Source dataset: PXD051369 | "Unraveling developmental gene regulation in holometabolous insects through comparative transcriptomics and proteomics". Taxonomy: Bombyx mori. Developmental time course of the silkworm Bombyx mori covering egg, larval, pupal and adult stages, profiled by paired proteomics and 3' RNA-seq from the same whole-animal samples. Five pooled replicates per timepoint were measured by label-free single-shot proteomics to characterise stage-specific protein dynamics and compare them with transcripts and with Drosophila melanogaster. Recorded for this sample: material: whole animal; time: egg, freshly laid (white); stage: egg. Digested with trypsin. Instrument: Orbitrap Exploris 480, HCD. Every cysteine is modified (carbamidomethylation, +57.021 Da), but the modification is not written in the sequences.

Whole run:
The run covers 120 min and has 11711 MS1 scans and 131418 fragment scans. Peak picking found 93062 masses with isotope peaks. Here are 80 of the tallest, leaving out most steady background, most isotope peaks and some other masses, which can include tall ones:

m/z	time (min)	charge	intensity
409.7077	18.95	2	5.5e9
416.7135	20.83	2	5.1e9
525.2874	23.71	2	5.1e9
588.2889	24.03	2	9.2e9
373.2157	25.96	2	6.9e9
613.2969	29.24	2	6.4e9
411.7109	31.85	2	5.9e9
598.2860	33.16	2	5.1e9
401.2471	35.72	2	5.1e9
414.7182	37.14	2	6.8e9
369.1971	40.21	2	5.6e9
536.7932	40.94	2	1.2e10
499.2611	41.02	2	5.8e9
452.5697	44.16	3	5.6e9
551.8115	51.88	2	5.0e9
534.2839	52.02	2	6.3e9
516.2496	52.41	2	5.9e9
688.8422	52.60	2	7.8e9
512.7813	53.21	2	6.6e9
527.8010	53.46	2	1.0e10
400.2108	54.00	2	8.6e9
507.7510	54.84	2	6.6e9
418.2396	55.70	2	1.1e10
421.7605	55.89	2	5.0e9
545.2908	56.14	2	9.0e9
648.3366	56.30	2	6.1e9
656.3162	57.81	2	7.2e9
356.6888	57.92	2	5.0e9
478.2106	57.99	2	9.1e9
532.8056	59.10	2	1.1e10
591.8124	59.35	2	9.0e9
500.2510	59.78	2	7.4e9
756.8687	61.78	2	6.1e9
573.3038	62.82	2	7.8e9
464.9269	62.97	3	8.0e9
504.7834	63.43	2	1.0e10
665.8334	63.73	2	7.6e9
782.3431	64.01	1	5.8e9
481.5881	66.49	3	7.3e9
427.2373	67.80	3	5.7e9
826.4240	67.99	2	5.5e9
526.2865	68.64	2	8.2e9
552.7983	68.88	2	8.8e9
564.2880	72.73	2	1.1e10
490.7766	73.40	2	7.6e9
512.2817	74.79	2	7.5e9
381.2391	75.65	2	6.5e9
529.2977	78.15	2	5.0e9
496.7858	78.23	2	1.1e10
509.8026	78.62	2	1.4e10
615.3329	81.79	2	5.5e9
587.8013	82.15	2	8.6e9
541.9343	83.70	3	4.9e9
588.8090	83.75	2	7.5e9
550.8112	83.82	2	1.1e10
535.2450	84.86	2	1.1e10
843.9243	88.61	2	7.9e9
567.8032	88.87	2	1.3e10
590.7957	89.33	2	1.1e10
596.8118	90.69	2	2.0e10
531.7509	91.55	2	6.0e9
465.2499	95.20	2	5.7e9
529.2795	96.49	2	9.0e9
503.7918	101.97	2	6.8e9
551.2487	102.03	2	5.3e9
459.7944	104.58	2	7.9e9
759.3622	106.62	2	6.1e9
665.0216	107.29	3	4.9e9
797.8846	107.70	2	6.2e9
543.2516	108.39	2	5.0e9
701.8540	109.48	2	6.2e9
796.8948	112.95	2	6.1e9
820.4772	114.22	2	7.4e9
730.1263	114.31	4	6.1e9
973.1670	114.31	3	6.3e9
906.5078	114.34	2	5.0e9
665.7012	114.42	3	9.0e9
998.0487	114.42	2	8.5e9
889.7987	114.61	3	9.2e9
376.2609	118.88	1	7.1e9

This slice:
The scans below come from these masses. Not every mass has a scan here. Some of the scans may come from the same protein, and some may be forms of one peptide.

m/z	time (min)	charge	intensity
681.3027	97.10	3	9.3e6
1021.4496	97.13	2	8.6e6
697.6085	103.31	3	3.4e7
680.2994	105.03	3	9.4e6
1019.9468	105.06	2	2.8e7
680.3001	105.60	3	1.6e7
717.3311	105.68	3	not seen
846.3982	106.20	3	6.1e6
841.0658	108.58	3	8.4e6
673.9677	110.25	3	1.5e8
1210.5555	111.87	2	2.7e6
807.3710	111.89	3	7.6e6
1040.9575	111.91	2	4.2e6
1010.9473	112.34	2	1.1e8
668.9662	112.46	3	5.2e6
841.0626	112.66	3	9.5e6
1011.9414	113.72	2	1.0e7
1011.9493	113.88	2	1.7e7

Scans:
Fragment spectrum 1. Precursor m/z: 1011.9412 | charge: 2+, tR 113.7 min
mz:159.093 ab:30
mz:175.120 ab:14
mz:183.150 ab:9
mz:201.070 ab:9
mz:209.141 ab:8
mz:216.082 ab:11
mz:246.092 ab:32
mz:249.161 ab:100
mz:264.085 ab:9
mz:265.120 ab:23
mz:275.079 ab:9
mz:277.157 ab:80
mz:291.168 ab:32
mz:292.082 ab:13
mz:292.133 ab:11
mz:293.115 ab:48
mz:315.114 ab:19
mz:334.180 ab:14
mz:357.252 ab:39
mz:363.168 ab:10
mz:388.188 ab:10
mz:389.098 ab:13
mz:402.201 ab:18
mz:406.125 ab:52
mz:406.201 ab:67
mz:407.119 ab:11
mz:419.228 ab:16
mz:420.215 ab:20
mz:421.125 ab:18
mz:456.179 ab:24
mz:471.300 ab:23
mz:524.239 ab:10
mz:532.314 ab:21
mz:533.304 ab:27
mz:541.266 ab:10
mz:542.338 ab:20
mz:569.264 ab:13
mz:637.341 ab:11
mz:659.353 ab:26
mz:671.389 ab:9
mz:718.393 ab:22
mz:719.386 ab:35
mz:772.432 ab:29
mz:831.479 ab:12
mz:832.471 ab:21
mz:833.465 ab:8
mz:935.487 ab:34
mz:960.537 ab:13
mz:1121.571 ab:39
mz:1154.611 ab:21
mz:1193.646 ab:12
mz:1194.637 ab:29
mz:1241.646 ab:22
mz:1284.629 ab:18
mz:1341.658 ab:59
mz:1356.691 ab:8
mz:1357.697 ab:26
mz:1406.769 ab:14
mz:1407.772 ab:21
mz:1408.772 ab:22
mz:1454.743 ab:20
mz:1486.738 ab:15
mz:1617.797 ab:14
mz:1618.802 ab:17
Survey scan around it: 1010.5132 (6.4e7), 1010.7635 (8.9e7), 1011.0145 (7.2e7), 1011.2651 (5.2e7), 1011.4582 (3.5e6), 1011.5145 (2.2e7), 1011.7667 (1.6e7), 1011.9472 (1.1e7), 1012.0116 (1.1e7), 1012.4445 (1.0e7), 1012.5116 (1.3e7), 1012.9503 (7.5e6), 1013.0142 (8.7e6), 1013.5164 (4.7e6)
Sequence: MNCMEYAYQ(deam)LWLQGSK
P(correct): 0.85
Alternatives: -
Protein: Low molecular mass lipoprotein 3 (LP3, Q00802) (or a close relative)
Marked peaks: {"internal YQ(deam)L": 406.201, "b3": 406.125, "b2": 246.092, "y3": 291.168, "immonium W": 159.093, "y11": 1357.697, "y6": 718.393, "y5": 532.314, "internal CME": 421.125, "y4-NH3": 402.201, "y4": 419.228, "y12": 1486.738, "b3-NH3": 389.098, "y7": 831.479}

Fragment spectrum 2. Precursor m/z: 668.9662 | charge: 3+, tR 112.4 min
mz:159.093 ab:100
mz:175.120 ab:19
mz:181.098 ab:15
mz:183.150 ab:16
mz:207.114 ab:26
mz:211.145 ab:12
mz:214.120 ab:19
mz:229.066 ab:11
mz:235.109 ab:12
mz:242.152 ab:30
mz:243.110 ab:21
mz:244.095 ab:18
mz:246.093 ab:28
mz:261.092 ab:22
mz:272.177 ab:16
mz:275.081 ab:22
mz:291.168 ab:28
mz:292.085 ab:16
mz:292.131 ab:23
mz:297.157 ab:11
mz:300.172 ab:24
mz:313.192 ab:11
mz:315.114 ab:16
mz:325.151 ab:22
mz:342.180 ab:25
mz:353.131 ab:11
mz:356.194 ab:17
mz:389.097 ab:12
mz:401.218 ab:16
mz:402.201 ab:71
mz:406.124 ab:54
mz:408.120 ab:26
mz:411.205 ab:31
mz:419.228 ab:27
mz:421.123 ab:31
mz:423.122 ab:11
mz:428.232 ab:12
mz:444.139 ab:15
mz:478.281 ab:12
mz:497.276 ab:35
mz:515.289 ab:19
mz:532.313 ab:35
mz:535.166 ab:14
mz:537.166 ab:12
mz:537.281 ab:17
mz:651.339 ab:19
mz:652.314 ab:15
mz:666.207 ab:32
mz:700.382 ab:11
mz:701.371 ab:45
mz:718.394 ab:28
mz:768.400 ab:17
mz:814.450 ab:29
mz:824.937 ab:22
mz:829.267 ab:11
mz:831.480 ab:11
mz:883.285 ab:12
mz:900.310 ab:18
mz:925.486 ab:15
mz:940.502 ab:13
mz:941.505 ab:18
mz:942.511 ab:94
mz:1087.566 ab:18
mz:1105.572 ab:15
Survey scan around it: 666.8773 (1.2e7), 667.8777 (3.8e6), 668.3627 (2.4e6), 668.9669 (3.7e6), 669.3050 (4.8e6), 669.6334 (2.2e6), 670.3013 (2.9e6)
Sequence: not identified

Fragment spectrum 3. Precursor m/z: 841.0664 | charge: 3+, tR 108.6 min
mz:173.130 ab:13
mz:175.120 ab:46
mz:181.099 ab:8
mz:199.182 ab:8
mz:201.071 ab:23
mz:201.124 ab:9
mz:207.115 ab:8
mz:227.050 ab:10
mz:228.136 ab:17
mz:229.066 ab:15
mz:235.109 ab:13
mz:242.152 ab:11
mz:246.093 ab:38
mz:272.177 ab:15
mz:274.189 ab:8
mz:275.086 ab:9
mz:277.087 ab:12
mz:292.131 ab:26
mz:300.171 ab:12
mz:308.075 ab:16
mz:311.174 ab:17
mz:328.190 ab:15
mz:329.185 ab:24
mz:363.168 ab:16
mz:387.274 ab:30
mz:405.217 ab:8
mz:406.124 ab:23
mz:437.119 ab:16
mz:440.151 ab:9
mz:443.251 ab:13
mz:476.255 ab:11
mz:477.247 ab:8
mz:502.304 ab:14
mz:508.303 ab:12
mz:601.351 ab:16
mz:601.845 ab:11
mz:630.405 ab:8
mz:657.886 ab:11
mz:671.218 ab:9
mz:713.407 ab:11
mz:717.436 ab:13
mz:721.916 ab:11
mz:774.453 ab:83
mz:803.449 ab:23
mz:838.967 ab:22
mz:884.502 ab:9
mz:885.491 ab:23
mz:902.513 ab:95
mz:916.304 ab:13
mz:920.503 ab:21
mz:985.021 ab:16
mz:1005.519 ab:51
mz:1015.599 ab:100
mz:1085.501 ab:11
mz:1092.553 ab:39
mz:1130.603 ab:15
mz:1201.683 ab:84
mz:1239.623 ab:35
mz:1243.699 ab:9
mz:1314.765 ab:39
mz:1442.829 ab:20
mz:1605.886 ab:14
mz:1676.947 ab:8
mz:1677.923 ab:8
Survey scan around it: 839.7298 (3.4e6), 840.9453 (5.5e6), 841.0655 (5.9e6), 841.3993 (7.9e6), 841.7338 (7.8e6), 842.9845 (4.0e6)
Sequence: MNCM(ox)EYAYQLWLQGSKDIVR
P(correct): 0.99
Alternatives: -
Protein: Low molecular mass lipoprotein 3 (LP3, Q00802) (or a close relative)
Marked peaks: {"y9": 1015.599, "y8": 902.513, "y10": 1201.683, "y7": 774.453, "y1": 175.120, "y11": 1314.765, "b2": 246.093, "y3": 387.274, "internal YQ": 292.131, "y8-NH3": 885.491, "b3": 406.124, "y13++": 803.449, "y14++": 838.967, "y15++": 920.503, "y12": 1442.829, "y16++": 985.021, "internal CM(ox)E": 437.119, "y10++": 601.351, "internal CM(ox)": 308.075, "internal AYQ": 363.168, "internal DIV": 328.190, "b2-NH3": 229.066, "internal LW-CO": 272.177, "y4": 502.304, "y13": 1605.886, "b7": 916.304, "internal YA": 235.109, "y6": 717.436, "y8-NH3++": 443.251, "y9++": 508.303, "internal LW": 300.171, "internal M(ox)E": 277.087, "internal AYQL": 476.255, "y12++": 721.916, "y12-NH3++": 713.407, "internal QL": 242.152, "y11++": 657.886, "internal NC": 275.086, "y8-H2O": 884.502, "internal M(ox)EY": 440.151, "internal YA-CO": 207.115, "y2": 274.189, "internal YQL": 405.217, "y5": 630.405}

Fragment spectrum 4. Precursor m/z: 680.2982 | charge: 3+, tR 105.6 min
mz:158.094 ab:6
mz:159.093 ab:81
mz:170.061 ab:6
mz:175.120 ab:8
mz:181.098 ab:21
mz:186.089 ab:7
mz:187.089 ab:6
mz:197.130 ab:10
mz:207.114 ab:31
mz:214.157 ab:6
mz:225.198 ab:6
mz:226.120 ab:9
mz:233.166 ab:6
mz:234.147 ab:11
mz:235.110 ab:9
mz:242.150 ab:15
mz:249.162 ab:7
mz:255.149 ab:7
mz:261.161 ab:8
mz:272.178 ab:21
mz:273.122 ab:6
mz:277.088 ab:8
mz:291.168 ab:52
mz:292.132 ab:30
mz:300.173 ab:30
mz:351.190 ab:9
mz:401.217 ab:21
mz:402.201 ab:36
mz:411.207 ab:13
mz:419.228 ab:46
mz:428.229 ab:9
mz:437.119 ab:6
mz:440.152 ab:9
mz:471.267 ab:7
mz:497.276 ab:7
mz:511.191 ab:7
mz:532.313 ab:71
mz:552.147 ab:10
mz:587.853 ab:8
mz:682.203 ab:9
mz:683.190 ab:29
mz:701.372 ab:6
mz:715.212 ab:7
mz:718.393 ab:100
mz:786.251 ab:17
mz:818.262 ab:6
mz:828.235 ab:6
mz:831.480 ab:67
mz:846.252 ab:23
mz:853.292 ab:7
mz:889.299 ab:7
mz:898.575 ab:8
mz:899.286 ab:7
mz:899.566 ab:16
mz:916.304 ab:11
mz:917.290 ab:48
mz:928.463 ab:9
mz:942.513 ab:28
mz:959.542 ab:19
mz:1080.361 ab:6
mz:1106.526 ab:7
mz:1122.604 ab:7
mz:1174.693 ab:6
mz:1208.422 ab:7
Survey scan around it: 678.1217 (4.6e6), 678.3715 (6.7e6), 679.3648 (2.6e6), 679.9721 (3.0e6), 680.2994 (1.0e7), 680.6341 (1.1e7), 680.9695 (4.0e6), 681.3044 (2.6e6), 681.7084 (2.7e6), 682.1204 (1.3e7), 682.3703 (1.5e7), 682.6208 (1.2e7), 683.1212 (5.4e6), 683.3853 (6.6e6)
Relative to scan 1, this peptide measures about 16.00 Da heavier. The peaks in common include scan 1's y3, y4, y5, y6 and y7.
Sequence: M(ox)N(deam)CMEYAYQLWLQGSK
P(correct): 0.55
Alternatives: MN(deam)CM(ox)EYAYQLWLQGSK 0.40
The site of the modification is ambiguous.
Protein: Low molecular mass lipoprotein 3 (LP3, Q00802) (or a close relative)
Marked peaks under the best match: {"y6": 718.393, "immonium W": 159.093, "y5": 532.313, "y7": 831.480, "y3": 291.168, "b7": 917.290, "y4": 419.228, "y4-NH3": 402.201, "internal YA-CO": 207.114, "internal YQ": 292.132, "internal LW": 300.173, "b5": 683.190, "y8-NH3": 942.513, "b6": 846.252, "y4-H2O": 401.217, "internal LW-CO": 272.178, "y8": 959.542, "internal QL": 242.150, "y2": 234.147, "internal YA": 235.110, "y6-NH3++": 351.190, "y9": 1122.604, "internal QG": 186.089, "a7": 889.299, "b7-CH4SO": 853.292, "b7-H2O": 899.286, "b9": 1208.422, "y8-H2O++": 471.267, "a6": 818.262, "internal QGS": 273.122, "b8": 1080.361, "internal QL-CO": 214.157, "b6-H2O": 828.235, "y6-NH3": 701.372, "internal QG-CO": 158.094}

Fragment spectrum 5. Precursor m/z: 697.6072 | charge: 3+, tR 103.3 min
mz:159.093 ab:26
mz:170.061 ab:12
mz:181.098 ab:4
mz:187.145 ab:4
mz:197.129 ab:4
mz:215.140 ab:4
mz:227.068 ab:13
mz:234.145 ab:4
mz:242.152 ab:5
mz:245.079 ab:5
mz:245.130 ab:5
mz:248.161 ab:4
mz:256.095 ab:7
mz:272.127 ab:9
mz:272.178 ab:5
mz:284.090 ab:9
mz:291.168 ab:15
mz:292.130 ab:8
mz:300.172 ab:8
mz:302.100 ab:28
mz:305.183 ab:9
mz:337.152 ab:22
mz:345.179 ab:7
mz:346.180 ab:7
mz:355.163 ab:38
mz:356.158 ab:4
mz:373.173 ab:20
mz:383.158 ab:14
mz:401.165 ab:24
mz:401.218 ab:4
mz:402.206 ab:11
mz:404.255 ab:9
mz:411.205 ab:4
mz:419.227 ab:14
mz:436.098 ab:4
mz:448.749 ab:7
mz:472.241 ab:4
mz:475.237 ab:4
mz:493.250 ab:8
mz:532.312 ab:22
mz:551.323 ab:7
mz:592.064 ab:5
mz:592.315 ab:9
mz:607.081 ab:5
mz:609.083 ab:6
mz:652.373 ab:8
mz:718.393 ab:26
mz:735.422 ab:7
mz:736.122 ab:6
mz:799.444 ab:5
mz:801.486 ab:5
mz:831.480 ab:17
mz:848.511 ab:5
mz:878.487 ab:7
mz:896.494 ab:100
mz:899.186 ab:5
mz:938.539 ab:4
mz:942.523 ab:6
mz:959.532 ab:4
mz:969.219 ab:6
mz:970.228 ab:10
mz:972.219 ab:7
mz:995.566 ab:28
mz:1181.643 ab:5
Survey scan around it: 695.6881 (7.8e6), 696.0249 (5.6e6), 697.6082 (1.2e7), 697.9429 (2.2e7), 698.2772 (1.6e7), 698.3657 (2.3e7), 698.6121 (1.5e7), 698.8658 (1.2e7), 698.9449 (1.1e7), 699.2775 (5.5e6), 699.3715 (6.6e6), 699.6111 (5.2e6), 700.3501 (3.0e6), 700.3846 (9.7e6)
Compared with scan 1, the neutral mass is about 67.93 Da heavier. Shared peaks include scan 1's y3, y4, y5, y6 and y7.
Sequence: MNCM(ox)EYAYQLWLQGSK + an iron(III) ion in place of three protons (+52.911 Da) (site open)
P(correct): 0.60
Alternatives: M(ox)NCMEYAYQLWLQGSK plus an iron(III) ion in place of three protons (+52.911 Da), site not determined 0.30
The site of the modification is ambiguous.
Protein: Low molecular mass lipoprotein 3 (LP3, Q00802) (or a close relative)
Marked peaks under the best match: {"y6": 718.393, "immonium W": 159.093, "y5": 532.312, "y7": 831.480, "y3": 291.168, "y4": 419.227, "b7": 969.219, "y8": 959.532, "y4-H2O": 401.218, "y2": 234.145}

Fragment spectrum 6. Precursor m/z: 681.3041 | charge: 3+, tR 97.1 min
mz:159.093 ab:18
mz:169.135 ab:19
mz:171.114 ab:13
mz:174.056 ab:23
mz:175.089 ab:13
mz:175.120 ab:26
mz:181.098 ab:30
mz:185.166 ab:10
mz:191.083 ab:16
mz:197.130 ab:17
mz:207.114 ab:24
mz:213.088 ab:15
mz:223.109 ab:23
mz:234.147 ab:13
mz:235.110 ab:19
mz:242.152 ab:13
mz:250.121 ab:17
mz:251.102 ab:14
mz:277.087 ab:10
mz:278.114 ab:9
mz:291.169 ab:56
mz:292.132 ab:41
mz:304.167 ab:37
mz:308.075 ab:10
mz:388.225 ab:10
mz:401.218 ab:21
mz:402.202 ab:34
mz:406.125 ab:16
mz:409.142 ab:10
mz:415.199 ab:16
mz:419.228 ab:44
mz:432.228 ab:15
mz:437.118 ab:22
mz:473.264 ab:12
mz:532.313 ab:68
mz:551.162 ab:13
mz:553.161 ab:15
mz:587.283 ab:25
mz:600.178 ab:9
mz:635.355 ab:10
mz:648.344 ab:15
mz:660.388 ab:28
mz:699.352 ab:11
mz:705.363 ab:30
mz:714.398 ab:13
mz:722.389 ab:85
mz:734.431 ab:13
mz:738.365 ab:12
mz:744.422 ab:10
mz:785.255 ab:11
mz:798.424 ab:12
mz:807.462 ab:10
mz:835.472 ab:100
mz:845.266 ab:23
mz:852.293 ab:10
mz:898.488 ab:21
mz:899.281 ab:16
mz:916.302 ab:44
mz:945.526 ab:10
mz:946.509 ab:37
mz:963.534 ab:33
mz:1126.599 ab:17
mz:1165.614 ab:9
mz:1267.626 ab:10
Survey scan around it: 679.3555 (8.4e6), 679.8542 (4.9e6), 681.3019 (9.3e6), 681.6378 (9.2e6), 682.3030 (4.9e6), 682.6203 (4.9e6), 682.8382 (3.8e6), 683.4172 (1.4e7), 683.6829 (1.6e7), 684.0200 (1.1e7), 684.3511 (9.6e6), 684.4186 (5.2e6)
Relative to scan 3, this peptide measures about 479.29 Da lighter. The peaks in common include that scan's b3 and b7. Moved by the same mass: that scan's y10 to 722.389 (y6 here), y11 to 835.472 (y7 here), y12 to 963.534 (y8 here), y13 to 1126.599 (y9 here).
Sequence: MNCM(ox)EYAYQLW(kyn)LQGSK
P(correct): 0.85
Alternatives: -
Protein: Low molecular mass lipoprotein 3 (LP3, Q00802) (or a close relative)
Marked peaks: {"y7": 835.472, "y6": 722.389, "y5": 532.313, "y3": 291.169, "b7": 916.302, "y4": 419.228, "internal YQ": 292.132, "internal LW(kyn)": 304.167, "y8-NH3": 946.509, "y4-NH3": 402.202, "y8": 963.534, "y6-NH3": 705.363, "internal YA-CO": 207.114, "b6": 845.266, "internal CM(ox)E": 437.118, "y4-H2O": 401.218, "internal YA": 235.110, "immonium W": 159.093, "y9": 1126.599, "b7-NH3": 899.281, "b3": 406.125, "b4": 553.161, "internal QLW(kyn)": 432.228, "internal QL": 242.152, "internal NCM(ox)E": 551.162, "y2": 234.147, "y8-H2O++": 473.264, "internal CM(ox)": 308.075, "y8-H2O": 945.526, "internal M(ox)E": 277.087}

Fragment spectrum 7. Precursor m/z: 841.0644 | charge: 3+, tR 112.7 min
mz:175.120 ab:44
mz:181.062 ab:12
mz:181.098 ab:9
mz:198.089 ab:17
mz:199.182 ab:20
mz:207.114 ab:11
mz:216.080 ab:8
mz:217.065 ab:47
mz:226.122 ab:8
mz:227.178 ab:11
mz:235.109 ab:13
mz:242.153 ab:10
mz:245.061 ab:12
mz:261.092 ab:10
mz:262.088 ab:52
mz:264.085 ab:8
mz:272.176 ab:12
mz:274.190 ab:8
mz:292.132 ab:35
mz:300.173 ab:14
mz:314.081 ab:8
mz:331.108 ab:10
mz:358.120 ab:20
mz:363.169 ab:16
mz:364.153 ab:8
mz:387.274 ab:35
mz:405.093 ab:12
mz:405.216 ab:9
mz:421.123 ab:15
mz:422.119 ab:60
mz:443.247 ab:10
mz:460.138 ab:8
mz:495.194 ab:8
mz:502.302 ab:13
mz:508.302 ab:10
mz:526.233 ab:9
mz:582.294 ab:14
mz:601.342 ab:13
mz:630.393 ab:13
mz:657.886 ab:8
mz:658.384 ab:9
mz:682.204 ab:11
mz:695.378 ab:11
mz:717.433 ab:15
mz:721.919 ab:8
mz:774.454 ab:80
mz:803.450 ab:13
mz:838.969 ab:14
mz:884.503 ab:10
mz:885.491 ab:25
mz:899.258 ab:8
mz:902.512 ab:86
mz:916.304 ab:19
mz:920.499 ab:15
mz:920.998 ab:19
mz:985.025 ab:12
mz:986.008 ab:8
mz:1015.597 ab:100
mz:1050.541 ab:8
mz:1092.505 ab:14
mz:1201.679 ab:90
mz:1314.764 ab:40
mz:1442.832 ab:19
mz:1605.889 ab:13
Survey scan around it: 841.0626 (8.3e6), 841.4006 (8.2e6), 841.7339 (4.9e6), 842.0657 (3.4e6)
Same precursor as scan 3, but 4 min later. A modification may sit on another residue here, which would move the fragments between the two sites. Recurring here: that scan's y11++, y12, y12++, y13, y13++, y14++, y15++ and y16++.
Sequence: M(ox)NCMEYAYQLWLQGSKDIVR
P(correct): 0.99
Alternatives: -
Protein: Low molecular mass lipoprotein 3 (LP3, Q00802) (or a close relative)
Marked peaks: {"y9": 1015.597, "y10": 1201.679, "y8": 902.512, "y7": 774.454, "b3": 422.119, "b2": 262.088, "y1": 175.120, "y11": 1314.764, "internal YQ": 292.132, "y3": 387.274, "y8-NH3": 885.491, "b3-CH4SO": 358.120, "y15++ isotope": 920.998, "y12": 1442.832, "b7": 916.304, "b2-CH4SO": 198.089, "internal AYQ": 363.169, "y6": 717.433, "y15++": 920.499, "internal CME": 421.123, "internal LW": 300.173, "y14++": 838.969, "y10++": 601.342, "internal YA": 235.109, "y13++": 803.450, "y5": 630.393, "y13": 1605.889, "y4": 502.302, "b2-NH3": 245.061, "y16++": 985.025, "internal LW-CO": 272.176, "b3-NH3": 405.093, "internal YA-CO": 207.114, "b5": 682.204, "y8-NH3++": 443.247, "internal QL": 242.153, "y9++": 508.302, "internal ME": 261.092, "y8-H2O": 884.503, "y11++ isotope": 658.384, "internal YQL": 405.216, "internal YAYQ": 526.233, "y2": 274.190, "internal EYA": 364.153, "y12++": 721.919, "internal MEYA": 495.194, "y11++": 657.886, "y17++": 1050.541}

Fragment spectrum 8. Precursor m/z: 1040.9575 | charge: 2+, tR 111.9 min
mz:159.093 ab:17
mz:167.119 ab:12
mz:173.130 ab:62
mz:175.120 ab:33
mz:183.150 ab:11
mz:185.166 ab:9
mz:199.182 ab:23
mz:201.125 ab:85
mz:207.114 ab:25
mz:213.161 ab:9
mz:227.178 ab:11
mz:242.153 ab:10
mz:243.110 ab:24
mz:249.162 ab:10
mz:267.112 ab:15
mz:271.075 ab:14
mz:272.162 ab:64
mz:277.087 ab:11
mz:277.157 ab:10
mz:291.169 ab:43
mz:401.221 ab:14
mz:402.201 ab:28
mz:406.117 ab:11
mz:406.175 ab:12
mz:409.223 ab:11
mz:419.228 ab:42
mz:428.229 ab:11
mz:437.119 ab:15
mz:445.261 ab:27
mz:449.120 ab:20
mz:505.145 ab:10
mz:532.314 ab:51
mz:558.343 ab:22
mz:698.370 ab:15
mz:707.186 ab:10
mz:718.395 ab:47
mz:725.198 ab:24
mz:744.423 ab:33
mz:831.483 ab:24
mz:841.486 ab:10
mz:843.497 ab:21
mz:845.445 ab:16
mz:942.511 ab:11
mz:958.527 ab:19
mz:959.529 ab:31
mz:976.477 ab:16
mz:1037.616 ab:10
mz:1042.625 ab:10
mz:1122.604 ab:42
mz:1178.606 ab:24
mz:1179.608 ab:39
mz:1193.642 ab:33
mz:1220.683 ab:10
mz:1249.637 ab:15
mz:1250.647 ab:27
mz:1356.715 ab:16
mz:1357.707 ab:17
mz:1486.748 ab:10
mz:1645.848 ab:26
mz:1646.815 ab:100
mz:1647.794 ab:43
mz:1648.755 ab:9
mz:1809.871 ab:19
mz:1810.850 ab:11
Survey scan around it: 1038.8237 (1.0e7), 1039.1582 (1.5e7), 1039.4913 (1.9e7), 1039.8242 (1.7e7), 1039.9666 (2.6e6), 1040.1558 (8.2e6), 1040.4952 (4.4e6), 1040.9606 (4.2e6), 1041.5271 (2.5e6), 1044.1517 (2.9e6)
Compared with scan 6, the neutral mass is about 39.01 Da heavier. Recurring here: that scan's y3, y4 and y5.
Sequence: (carb)-MNCM(ox)EYAYQLWLQGSK
P(correct): 0.60
Alternatives: (carb)-M(ox)NCMEYAYQLWLQGSK 0.10
The site of the modification is ambiguous.
Protein: Low molecular mass lipoprotein 3 (LP3, Q00802) (or a close relative), if the peptide is right
Marked peaks under the best match: {"y5": 532.314, "y6": 718.395, "y3": 291.169, "y4": 419.228, "y9": 1122.604, "y10": 1193.642, "y4-NH3": 402.201, "y7": 831.483, "y11 isotope": 1357.707, "immonium W": 159.093, "y11": 1356.715, "internal CM(ox)E": 437.119, "y4-H2O": 401.221, "y8-NH3": 942.511}

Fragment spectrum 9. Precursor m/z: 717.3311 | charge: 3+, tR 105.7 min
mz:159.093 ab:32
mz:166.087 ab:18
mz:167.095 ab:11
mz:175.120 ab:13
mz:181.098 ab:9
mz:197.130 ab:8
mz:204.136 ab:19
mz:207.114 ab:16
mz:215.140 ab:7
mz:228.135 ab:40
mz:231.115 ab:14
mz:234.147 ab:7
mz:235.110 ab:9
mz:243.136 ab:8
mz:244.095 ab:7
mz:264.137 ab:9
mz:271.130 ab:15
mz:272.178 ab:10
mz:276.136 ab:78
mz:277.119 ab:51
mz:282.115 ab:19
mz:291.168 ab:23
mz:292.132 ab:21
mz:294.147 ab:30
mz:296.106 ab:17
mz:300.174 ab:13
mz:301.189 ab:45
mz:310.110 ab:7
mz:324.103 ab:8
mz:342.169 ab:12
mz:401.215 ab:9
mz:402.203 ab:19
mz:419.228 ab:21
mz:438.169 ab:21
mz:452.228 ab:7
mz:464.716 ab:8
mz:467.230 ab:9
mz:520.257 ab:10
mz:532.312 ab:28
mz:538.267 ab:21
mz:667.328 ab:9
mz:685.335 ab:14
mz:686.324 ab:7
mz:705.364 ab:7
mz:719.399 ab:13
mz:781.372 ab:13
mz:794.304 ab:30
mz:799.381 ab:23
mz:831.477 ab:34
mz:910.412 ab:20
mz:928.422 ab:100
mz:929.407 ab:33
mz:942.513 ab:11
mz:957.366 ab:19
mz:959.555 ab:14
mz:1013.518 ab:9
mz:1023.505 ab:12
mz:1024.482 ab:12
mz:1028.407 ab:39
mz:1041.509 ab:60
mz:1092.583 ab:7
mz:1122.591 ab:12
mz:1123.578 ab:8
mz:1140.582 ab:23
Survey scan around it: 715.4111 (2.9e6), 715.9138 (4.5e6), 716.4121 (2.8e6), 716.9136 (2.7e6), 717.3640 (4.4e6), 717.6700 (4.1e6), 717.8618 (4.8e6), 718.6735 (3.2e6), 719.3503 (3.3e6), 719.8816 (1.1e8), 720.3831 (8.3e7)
Against scan 1, this peptide measures about 127.10 Da heavier. Shared peaks include scan 1's y3, y4, y5 and y7.
Sequence: KMNCMEYAYQLWLQGSK
P(correct): 0.90
Alternatives: -
Protein: Low molecular mass lipoprotein 3 (LP3, Q00802) (or a close relative)
Marked peaks: {"b8": 1028.407, "y7": 831.477, "immonium W": 159.093, "b6": 794.304, "y5": 532.312, "y3": 291.168, "y4": 419.228, "b7": 957.366, "y4-NH3": 402.203, "y8-NH3": 942.513, "y4-H2O": 401.215, "y2": 234.147}

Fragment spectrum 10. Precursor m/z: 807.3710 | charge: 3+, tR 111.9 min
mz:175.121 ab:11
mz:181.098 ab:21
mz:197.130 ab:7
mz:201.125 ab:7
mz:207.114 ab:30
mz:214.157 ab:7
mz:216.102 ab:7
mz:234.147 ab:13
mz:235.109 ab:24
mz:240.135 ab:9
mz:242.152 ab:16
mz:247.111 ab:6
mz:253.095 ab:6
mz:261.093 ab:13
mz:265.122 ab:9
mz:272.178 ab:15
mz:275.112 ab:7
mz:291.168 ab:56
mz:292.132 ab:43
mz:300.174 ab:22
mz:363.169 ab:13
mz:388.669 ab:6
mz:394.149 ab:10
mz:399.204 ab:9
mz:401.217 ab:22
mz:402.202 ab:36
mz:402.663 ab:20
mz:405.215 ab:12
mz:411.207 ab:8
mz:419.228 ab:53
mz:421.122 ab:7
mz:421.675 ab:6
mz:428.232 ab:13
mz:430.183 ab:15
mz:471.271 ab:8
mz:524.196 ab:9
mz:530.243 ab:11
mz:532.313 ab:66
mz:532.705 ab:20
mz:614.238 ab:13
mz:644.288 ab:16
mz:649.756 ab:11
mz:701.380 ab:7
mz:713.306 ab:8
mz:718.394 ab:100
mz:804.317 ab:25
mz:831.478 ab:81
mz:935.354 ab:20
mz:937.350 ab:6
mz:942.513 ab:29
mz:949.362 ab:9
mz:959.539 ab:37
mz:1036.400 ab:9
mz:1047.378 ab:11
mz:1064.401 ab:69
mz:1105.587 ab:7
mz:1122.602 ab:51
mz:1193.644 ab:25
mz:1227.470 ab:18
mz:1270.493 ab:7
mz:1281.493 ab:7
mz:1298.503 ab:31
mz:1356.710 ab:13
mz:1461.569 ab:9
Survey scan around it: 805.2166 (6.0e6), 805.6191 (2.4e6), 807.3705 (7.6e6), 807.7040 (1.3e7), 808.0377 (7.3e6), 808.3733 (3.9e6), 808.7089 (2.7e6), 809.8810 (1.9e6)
Sequence: (ac)-NNKMNCMEYAYQLWLQGSK
P(correct): 0.40
Alternatives: -
Protein: Low molecular mass lipoprotein 3 (LP3, Q00802) (or a close relative), if the peptide is right
Marked peaks: {"y6": 718.394, "y7": 831.478, "b8": 1064.401, "y5": 532.313, "y3": 291.168, "y4": 419.228, "y9": 1122.602, "internal YQ": 292.132, "y8": 959.539, "y4-NH3": 402.202, "b10": 1298.503, "internal YA-CO": 207.114, "y8-NH3": 942.513, "b6": 804.317, "y10": 1193.644, "internal YA": 235.109, "internal LW": 300.174, "y4-H2O": 401.217, "b8++": 532.705, "b7": 935.354, "b6++": 402.663, "b9": 1227.470, "internal QL": 242.152, "b5": 644.288, "internal LW-CO": 272.178, "internal AYQ": 363.169, "y2": 234.147, "b9++": 614.238, "internal ME": 261.093, "internal QLW": 428.232, "y11": 1356.710, "internal YQL": 405.215, "b4": 530.243, "b8-NH3": 1047.378, "b10++": 649.756, "b6-NH3++": 394.149, "b3": 399.204, "b8-NH3++": 524.196, "b11": 1461.569, "y8-H2O++": 471.271, "internal QL-CO": 214.157, "internal CME": 421.122, "b2-H2O": 253.095}

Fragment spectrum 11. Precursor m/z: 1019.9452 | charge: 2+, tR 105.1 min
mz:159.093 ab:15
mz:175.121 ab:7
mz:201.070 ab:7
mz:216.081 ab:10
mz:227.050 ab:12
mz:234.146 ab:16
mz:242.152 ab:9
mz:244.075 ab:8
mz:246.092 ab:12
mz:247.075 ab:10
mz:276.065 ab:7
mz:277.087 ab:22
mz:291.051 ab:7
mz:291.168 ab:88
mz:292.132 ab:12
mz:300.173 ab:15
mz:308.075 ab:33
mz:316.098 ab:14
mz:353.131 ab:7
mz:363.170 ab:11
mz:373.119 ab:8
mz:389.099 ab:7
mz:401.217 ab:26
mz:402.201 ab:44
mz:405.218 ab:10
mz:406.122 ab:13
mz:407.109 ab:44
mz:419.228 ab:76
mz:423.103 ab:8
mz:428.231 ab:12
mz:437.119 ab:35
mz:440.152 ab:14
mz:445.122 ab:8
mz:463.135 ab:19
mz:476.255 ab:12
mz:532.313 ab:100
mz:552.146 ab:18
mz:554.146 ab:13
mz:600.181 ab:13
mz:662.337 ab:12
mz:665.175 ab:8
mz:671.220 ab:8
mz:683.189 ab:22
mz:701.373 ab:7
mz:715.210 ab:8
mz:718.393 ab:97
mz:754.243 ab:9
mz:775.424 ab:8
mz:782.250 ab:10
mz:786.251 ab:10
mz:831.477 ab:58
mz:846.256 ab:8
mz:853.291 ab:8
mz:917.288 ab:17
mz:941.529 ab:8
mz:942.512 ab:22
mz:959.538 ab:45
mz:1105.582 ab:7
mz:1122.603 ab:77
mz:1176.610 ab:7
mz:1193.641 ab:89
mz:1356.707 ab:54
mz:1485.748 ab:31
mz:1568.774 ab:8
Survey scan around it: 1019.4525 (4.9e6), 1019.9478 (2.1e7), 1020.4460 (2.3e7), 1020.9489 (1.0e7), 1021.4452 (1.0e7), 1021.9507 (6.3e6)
Relative to scan 1, the neutral mass is about 16.01 Da heavier. Shared peaks include that scan's y3, y4, y5, y6 and y7.
Sequence: MN(deam)CM(ox)EYAYQLWLQGSK
P(correct): 0.98
Alternatives: -
Protein: Low molecular mass lipoprotein 3 (LP3, Q00802) (or a close relative)
Marked peaks: {"y5": 532.313, "y6": 718.393, "y10": 1193.641, "y3": 291.168, "y9": 1122.603, "y4": 419.228, "y7": 831.477, "y11": 1356.707, "y8": 959.538, "y4-NH3": 402.201, "b3": 407.109, "internal CM(ox)E": 437.119, "internal CM(ox)": 308.075, "y12": 1485.748, "y4-H2O": 401.217, "internal M(ox)E": 277.087, "b5": 683.189, "y8-NH3": 942.512, "internal N(deam)CM(ox)E": 552.146, "b7": 917.288, "y2": 234.146, "internal LW": 300.173, "immonium W": 159.093, "internal M(ox)EY": 440.152, "internal CM(ox)EY": 600.181, "b4": 554.146, "internal AYQL": 476.255, "internal YQ": 292.132, "internal QLW": 428.231, "internal AYQ": 363.170, "b2": 247.075, "b6-CH4SO": 782.250, "internal YQL": 405.218, "internal QL": 242.152, "b5-H2O": 665.175, "b7-CH4SO": 853.291, "b6": 846.256, "internal N(deam)CM(ox)": 423.103, "y8-H2O": 941.529, "y9-NH3": 1105.582, "internal N(deam)C": 276.065, "y6-NH3": 701.373, "b3-H2O": 389.099, "y10-NH3": 1176.610}

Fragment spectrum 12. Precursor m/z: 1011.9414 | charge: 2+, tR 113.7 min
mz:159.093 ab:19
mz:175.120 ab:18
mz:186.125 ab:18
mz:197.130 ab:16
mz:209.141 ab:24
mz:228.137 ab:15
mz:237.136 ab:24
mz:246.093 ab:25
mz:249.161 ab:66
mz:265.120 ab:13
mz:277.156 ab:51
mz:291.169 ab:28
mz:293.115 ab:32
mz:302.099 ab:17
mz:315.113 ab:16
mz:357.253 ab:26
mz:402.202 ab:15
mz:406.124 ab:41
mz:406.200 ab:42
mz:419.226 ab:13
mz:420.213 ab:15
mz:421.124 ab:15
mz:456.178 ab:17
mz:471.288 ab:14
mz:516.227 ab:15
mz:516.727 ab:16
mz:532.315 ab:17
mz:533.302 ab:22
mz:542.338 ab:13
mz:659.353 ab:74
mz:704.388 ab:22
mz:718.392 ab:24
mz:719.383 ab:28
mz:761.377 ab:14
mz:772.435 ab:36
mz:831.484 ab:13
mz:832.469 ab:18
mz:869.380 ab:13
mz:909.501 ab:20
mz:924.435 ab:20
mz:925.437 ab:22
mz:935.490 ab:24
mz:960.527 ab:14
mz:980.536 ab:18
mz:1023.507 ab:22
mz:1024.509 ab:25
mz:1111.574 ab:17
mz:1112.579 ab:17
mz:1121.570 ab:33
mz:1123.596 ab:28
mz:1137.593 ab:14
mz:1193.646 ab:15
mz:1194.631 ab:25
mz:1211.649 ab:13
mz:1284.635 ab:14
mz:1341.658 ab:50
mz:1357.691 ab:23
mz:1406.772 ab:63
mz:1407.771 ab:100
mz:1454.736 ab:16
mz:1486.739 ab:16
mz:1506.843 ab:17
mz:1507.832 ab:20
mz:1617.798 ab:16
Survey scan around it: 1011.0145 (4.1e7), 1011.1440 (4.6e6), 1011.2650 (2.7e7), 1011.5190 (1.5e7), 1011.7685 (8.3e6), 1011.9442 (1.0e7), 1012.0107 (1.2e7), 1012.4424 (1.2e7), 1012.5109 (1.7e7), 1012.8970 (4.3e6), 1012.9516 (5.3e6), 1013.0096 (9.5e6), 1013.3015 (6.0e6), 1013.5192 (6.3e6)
Same precursor as scan 1 and at about the same time. A modification may sit on another residue here, which would move the fragments between the two sites. Recurring here: scan 1's b2, b3, y3, y11 and y12.
Sequence: MNCMEYAYQLWLQ(deam)GSK
P(correct): 0.55
Alternatives: MNCMEYAYQ(deam)LWLQGSK 0.30
The site of the modification is ambiguous.
Protein: Low molecular mass lipoprotein 3 (LP3, Q00802) (or a close relative)
Marked peaks under the best match: {"b3": 406.124, "y6": 719.383, "y3": 291.169, "y9": 1123.596, "y10": 1194.631, "b2": 246.093, "y11": 1357.691, "y5": 533.302, "immonium W": 159.093, "y7": 832.469, "y12": 1486.739, "y13": 1617.798, "y4": 420.213, "y4-H2O": 402.202, "internal CME": 421.124, "y8": 960.527}

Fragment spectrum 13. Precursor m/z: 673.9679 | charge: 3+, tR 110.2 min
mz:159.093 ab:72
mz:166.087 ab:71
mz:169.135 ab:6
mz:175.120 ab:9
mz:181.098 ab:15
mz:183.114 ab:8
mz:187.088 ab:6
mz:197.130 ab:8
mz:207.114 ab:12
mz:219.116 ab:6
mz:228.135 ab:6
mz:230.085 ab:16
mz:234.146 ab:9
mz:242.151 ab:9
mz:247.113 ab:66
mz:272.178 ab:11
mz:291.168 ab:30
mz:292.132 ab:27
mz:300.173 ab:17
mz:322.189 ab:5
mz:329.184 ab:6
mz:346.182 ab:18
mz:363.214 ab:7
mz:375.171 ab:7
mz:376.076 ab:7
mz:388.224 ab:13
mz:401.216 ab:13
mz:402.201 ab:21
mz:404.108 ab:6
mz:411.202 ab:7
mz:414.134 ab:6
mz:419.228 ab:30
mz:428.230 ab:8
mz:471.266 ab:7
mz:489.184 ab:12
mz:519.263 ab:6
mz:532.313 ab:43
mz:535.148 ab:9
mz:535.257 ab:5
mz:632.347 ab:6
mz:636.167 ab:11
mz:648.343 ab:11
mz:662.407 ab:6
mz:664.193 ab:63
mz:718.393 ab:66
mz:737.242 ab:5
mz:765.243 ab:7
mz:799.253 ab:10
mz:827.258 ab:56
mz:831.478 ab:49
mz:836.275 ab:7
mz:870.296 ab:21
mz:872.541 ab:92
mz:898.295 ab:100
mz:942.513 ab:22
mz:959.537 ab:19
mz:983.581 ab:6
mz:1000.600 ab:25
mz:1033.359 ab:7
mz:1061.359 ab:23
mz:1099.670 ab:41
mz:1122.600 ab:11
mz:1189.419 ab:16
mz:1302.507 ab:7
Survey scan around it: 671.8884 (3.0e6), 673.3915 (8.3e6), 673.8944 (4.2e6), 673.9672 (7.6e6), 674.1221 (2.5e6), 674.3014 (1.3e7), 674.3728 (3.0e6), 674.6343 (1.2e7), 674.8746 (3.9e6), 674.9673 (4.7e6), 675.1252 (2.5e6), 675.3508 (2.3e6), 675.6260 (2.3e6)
Compared with scan 11, this peptide measures about 18.99 Da lighter. Recurring here: that scan's y2, y3, y4, y5, y6, y7, y8 and y9. Shifted by that mass: that scan's b5 to 664.193, b6 to 827.258, b7 to 898.295.
Sequence: M(ox)NCME(-h2o)YAYQLWLQGSK
P(correct): 0.65
Alternatives: MNCM(ox)E(-h2o)YAYQLWLQGSK 0.10
The site of the modification is ambiguous.
Protein: Low molecular mass lipoprotein 3 (LP3, Q00802) (or a close relative), if the peptide is right
Marked peaks under the best match: {"b7": 898.295, "immonium W": 159.093, "y6": 718.393, "b5": 664.193, "b6": 827.258, "y7": 831.478, "y5": 532.313, "y4": 419.228, "y3": 291.168, "internal YQ": 292.132, "b8": 1061.359, "y8-NH3": 942.513, "y4-NH3": 402.201, "a7": 870.296, "y8": 959.537, "internal LW": 300.173, "b9": 1189.419, "y4-H2O": 401.216, "internal LW-CO": 272.178, "y9": 1122.600, "b4-H2O": 535.148, "y2": 234.146, "internal QL": 242.151, "internal QLW": 428.230, "a8": 1033.359, "b10": 1302.507, "y8-H2O++": 471.266, "b3-H2O": 404.108}

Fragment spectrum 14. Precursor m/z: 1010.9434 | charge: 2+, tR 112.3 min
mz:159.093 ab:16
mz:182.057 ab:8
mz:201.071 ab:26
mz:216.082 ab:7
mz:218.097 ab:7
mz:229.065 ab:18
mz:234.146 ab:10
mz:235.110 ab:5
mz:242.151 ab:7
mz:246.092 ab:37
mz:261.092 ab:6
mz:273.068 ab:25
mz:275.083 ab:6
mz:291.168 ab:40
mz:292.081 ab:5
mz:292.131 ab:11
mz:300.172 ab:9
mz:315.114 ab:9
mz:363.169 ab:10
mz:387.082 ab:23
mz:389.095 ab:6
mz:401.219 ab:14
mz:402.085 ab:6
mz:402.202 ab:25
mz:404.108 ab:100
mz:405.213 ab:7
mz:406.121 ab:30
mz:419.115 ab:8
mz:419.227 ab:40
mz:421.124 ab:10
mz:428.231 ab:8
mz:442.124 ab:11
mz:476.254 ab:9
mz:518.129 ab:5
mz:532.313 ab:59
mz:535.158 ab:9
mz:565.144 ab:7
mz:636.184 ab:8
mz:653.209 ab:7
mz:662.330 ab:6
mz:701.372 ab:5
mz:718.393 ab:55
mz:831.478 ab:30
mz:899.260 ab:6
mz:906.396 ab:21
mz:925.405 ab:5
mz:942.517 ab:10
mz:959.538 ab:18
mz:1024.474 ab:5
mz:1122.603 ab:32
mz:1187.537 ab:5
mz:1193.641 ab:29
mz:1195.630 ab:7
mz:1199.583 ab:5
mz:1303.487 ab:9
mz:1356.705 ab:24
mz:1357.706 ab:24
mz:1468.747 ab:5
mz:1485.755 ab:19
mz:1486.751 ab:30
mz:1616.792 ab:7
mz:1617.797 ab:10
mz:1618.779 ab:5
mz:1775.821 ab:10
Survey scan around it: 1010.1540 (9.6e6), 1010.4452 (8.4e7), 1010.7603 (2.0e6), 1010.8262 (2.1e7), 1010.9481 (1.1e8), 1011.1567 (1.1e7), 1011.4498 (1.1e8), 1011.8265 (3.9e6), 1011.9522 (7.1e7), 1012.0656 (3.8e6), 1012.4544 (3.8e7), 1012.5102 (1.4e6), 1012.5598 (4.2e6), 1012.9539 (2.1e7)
Relative to scan 11, the neutral mass is about 18.00 Da lighter. Shared peaks include scan 11's y5, y6, y7, y8, y9, y10, y11 and y12. Moved by the same mass: that scan's b2 to 229.065, b3 to 389.095.
Sequence: MN(-nh3)CM(ox)EYAYQLWLQGSK
P(correct): 0.75
Alternatives: -
Protein: Low molecular mass lipoprotein 3 (LP3, Q00802) (or a close relative), if the peptide is right
Marked peaks: {"y5": 532.313, "y6": 718.393, "y3": 291.168, "y4": 419.227, "y9": 1122.603, "y7": 831.478, "y12 isotope": 1486.751, "y10": 1193.641, "a2": 201.071, "y4-NH3": 402.202, "y11 isotope": 1357.706, "y11": 1356.705, "y12": 1485.755, "y8": 959.538, "b2": 229.065, "immonium W": 159.093, "y4-H2O": 401.219, "internal YQ": 292.131, "y2": 234.146, "y8-NH3": 942.517, "internal AYQ": 363.169, "internal LW": 300.172, "b10": 1303.487, "internal AYQL": 476.254, "internal QLW": 428.231, "internal QL": 242.151, "internal YQL": 405.213, "b3": 389.095, "internal YA": 235.110, "y6-NH3": 701.372}

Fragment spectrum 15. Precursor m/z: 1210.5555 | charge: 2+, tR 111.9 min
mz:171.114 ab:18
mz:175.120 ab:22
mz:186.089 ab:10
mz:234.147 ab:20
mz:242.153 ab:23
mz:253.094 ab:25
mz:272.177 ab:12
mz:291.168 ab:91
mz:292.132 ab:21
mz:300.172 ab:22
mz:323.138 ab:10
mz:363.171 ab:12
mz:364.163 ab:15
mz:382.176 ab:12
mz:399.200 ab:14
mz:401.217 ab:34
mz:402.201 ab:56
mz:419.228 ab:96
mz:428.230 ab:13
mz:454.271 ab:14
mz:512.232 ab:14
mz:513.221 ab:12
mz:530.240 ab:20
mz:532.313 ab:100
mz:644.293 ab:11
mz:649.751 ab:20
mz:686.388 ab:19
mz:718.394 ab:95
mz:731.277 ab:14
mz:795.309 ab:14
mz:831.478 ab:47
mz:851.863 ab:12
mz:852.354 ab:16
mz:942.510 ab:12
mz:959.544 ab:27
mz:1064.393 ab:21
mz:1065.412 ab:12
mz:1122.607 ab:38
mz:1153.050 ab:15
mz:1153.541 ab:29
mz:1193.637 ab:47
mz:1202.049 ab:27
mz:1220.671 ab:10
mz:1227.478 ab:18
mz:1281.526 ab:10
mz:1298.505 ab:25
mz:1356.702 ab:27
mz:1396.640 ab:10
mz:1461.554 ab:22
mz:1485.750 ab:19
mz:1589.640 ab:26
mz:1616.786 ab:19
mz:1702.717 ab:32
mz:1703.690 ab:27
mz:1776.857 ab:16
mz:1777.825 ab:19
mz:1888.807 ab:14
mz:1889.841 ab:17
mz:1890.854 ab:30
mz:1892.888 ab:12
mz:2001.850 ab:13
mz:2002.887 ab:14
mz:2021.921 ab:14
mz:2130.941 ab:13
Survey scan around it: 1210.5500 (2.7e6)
Relative to scan 9, this peptide measures about 270.12 Da heavier. Shared peaks include that scan's y2, y3, y4, y5 and y7. Shifted by that mass: scan 9's b7 to 1227.478 (b9 here), b8 to 1298.505 (b10 here).
Sequence: (ac)-NNKMNCMEYAYQLWLQGSK
P(correct): 0.70
Alternatives: -
Protein: Low molecular mass lipoprotein 3 (LP3, Q00802) (or a close relative), if the peptide is right
Marked peaks: {"y5": 532.313, "y4": 419.228, "y6": 718.394, "y3": 291.168, "y4-NH3": 402.201, "y10": 1193.637, "y7": 831.478, "y9": 1122.607, "y4-H2O": 401.217, "b13": 1702.717, "y15": 1890.854, "y8": 959.544, "parent-NH3++": 1202.049, "y11": 1356.702, "b12": 1589.640, "b2-H2O": 253.094, "b10": 1298.505, "internal QL": 242.153, "internal LW": 300.172, "b11": 1461.554, "b8": 1064.393, "internal YQ": 292.132, "y2": 234.147, "b10++": 649.751, "b4": 530.240, "y12": 1485.750, "y13": 1616.786, "b9": 1227.478, "b14": 1888.807, "b11++": 731.277, "b3": 399.200, "b4-H2O": 512.232, "y16": 2021.921, "b12++": 795.309, "b15": 2001.850, "internal QLW": 428.230, "y8-NH3": 942.510, "b4-NH3": 513.221, "b13++": 851.863, "internal AYQ": 363.171, "internal LW-CO": 272.177, "b3-NH3": 382.176, "b5": 644.293, "internal QG": 186.089}

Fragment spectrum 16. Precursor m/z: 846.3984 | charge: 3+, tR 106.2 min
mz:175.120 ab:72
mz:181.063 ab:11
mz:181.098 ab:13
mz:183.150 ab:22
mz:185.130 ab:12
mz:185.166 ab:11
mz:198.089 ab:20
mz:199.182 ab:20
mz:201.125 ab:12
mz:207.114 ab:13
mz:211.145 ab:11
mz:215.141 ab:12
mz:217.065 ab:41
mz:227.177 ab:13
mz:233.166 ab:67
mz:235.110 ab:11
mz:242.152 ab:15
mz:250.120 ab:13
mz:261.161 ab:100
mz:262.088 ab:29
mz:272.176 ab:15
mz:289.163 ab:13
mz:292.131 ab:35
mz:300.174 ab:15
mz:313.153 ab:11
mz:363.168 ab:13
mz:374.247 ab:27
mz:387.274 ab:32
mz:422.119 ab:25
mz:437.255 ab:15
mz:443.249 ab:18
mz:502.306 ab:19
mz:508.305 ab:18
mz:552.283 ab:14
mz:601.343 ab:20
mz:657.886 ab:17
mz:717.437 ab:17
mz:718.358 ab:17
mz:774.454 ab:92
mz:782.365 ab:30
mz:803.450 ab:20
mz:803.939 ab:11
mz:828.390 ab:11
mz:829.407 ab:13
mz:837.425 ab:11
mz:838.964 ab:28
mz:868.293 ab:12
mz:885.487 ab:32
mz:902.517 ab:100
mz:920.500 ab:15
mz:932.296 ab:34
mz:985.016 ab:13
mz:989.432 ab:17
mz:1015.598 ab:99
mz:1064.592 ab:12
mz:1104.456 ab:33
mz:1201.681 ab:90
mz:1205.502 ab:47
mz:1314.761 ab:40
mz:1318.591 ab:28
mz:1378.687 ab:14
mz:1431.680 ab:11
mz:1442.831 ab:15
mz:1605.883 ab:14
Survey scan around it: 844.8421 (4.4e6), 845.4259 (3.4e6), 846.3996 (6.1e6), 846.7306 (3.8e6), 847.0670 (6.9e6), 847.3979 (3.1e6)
Compared with scan 3, this peptide measures about 16.00 Da heavier. Shared peaks include scan 3's y11, y11++, y12, y13, y13++, y14++, y15++ and y16++. Moved by the same mass: scan 3's b2 to 262.088, b3 to 422.119, b7 to 932.296.
Sequence: M(ox)NCM(ox)EYAYQLWLQGSKDIVR
P(correct): 0.99
Alternatives: -
Protein: Low molecular mass lipoprotein 3 (LP3, Q00802) (or a close relative)
Marked peaks: {"y8": 902.517, "y9": 1015.598, "y7": 774.454, "y10": 1201.681, "y1": 175.120, "y11": 1314.761, "internal YQ": 292.131, "b7": 932.296, "y8-NH3": 885.487, "y3": 387.274, "b2": 262.088, "y14++": 838.964, "b3": 422.119, "y10++": 601.343, "b2-CH4SO": 198.089, "y13++": 803.450, "y4": 502.306, "y9++": 508.305, "y8-NH3++": 443.249, "y6": 717.437, "y11++": 657.886, "internal LW": 300.174, "y12": 1442.831, "internal LW-CO": 272.176, "y15++": 920.500, "internal QL": 242.152, "y13": 1605.883, "internal YA-CO": 207.114, "y16++": 985.016, "internal AYQ": 363.168, "internal YA": 235.110}

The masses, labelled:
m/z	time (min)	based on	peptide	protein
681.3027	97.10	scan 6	MNCM(ox)EYAYQLW(kyn)LQGSK	LP3 (or a close relative)
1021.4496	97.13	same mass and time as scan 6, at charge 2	MNCM(ox)EYAYQLW(kyn)LQGSK	LP3 (or a close relative)
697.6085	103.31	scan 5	MNCM(ox)EYAYQLWLQGSK, carrying an iron(III) ion in place of three protons (+52.911 Da) at an undetermined site (site uncertain)	LP3 (or a close relative)
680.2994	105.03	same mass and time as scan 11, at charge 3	MN(deam)CM(ox)EYAYQLWLQGSK	LP3 (or a close relative)
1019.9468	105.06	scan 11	MN(deam)CM(ox)EYAYQLWLQGSK	LP3 (or a close relative)
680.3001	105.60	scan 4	M(ox)N(deam)CMEYAYQLWLQGSK (site uncertain)	LP3 (or a close relative)
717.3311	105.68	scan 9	KMNCMEYAYQLWLQGSK	LP3 (or a close relative)
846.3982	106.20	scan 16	M(ox)NCM(ox)EYAYQLWLQGSKDIVR	LP3 (or a close relative)
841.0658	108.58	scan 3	MNCM(ox)EYAYQLWLQGSKDIVR	LP3 (or a close relative)
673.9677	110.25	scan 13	M(ox)NCME(-h2o)YAYQLWLQGSK (uncertain)	LP3 (or a close relative), if the peptide is right
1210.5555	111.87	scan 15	(ac)-NNKMNCMEYAYQLWLQGSK (uncertain)	LP3 (or a close relative), if the peptide is right
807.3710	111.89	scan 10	(ac)-NNKMNCMEYAYQLWLQGSK (only a guess)	LP3 (or a close relative), if the peptide is right
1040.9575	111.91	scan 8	(carb)-MNCM(ox)EYAYQLWLQGSK (uncertain)	LP3 (or a close relative), if the peptide is right
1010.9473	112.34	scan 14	MN(-nh3)CM(ox)EYAYQLWLQGSK (uncertain)	LP3 (or a close relative), if the peptide is right
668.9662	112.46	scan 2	unlabelled	-
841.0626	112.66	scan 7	M(ox)NCMEYAYQLWLQGSKDIVR	LP3 (or a close relative)
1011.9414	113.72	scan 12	MNCMEYAYQLWLQ(deam)GSK (site uncertain)	LP3 (or a close relative)
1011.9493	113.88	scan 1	MNCMEYAYQ(deam)LWLQGSK	LP3 (or a close relative)

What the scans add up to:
- Scans 1, 3, 4, 5, 6, 7, 9, 11, 12 and 16: 3 peptides of Low molecular mass lipoprotein 3 (LP3, Q00802). These scans cover residues 71-91 of its 256 residues. Each could also come from a close relative. Scans 8, 10, 13, 14 and 15 may belong here too.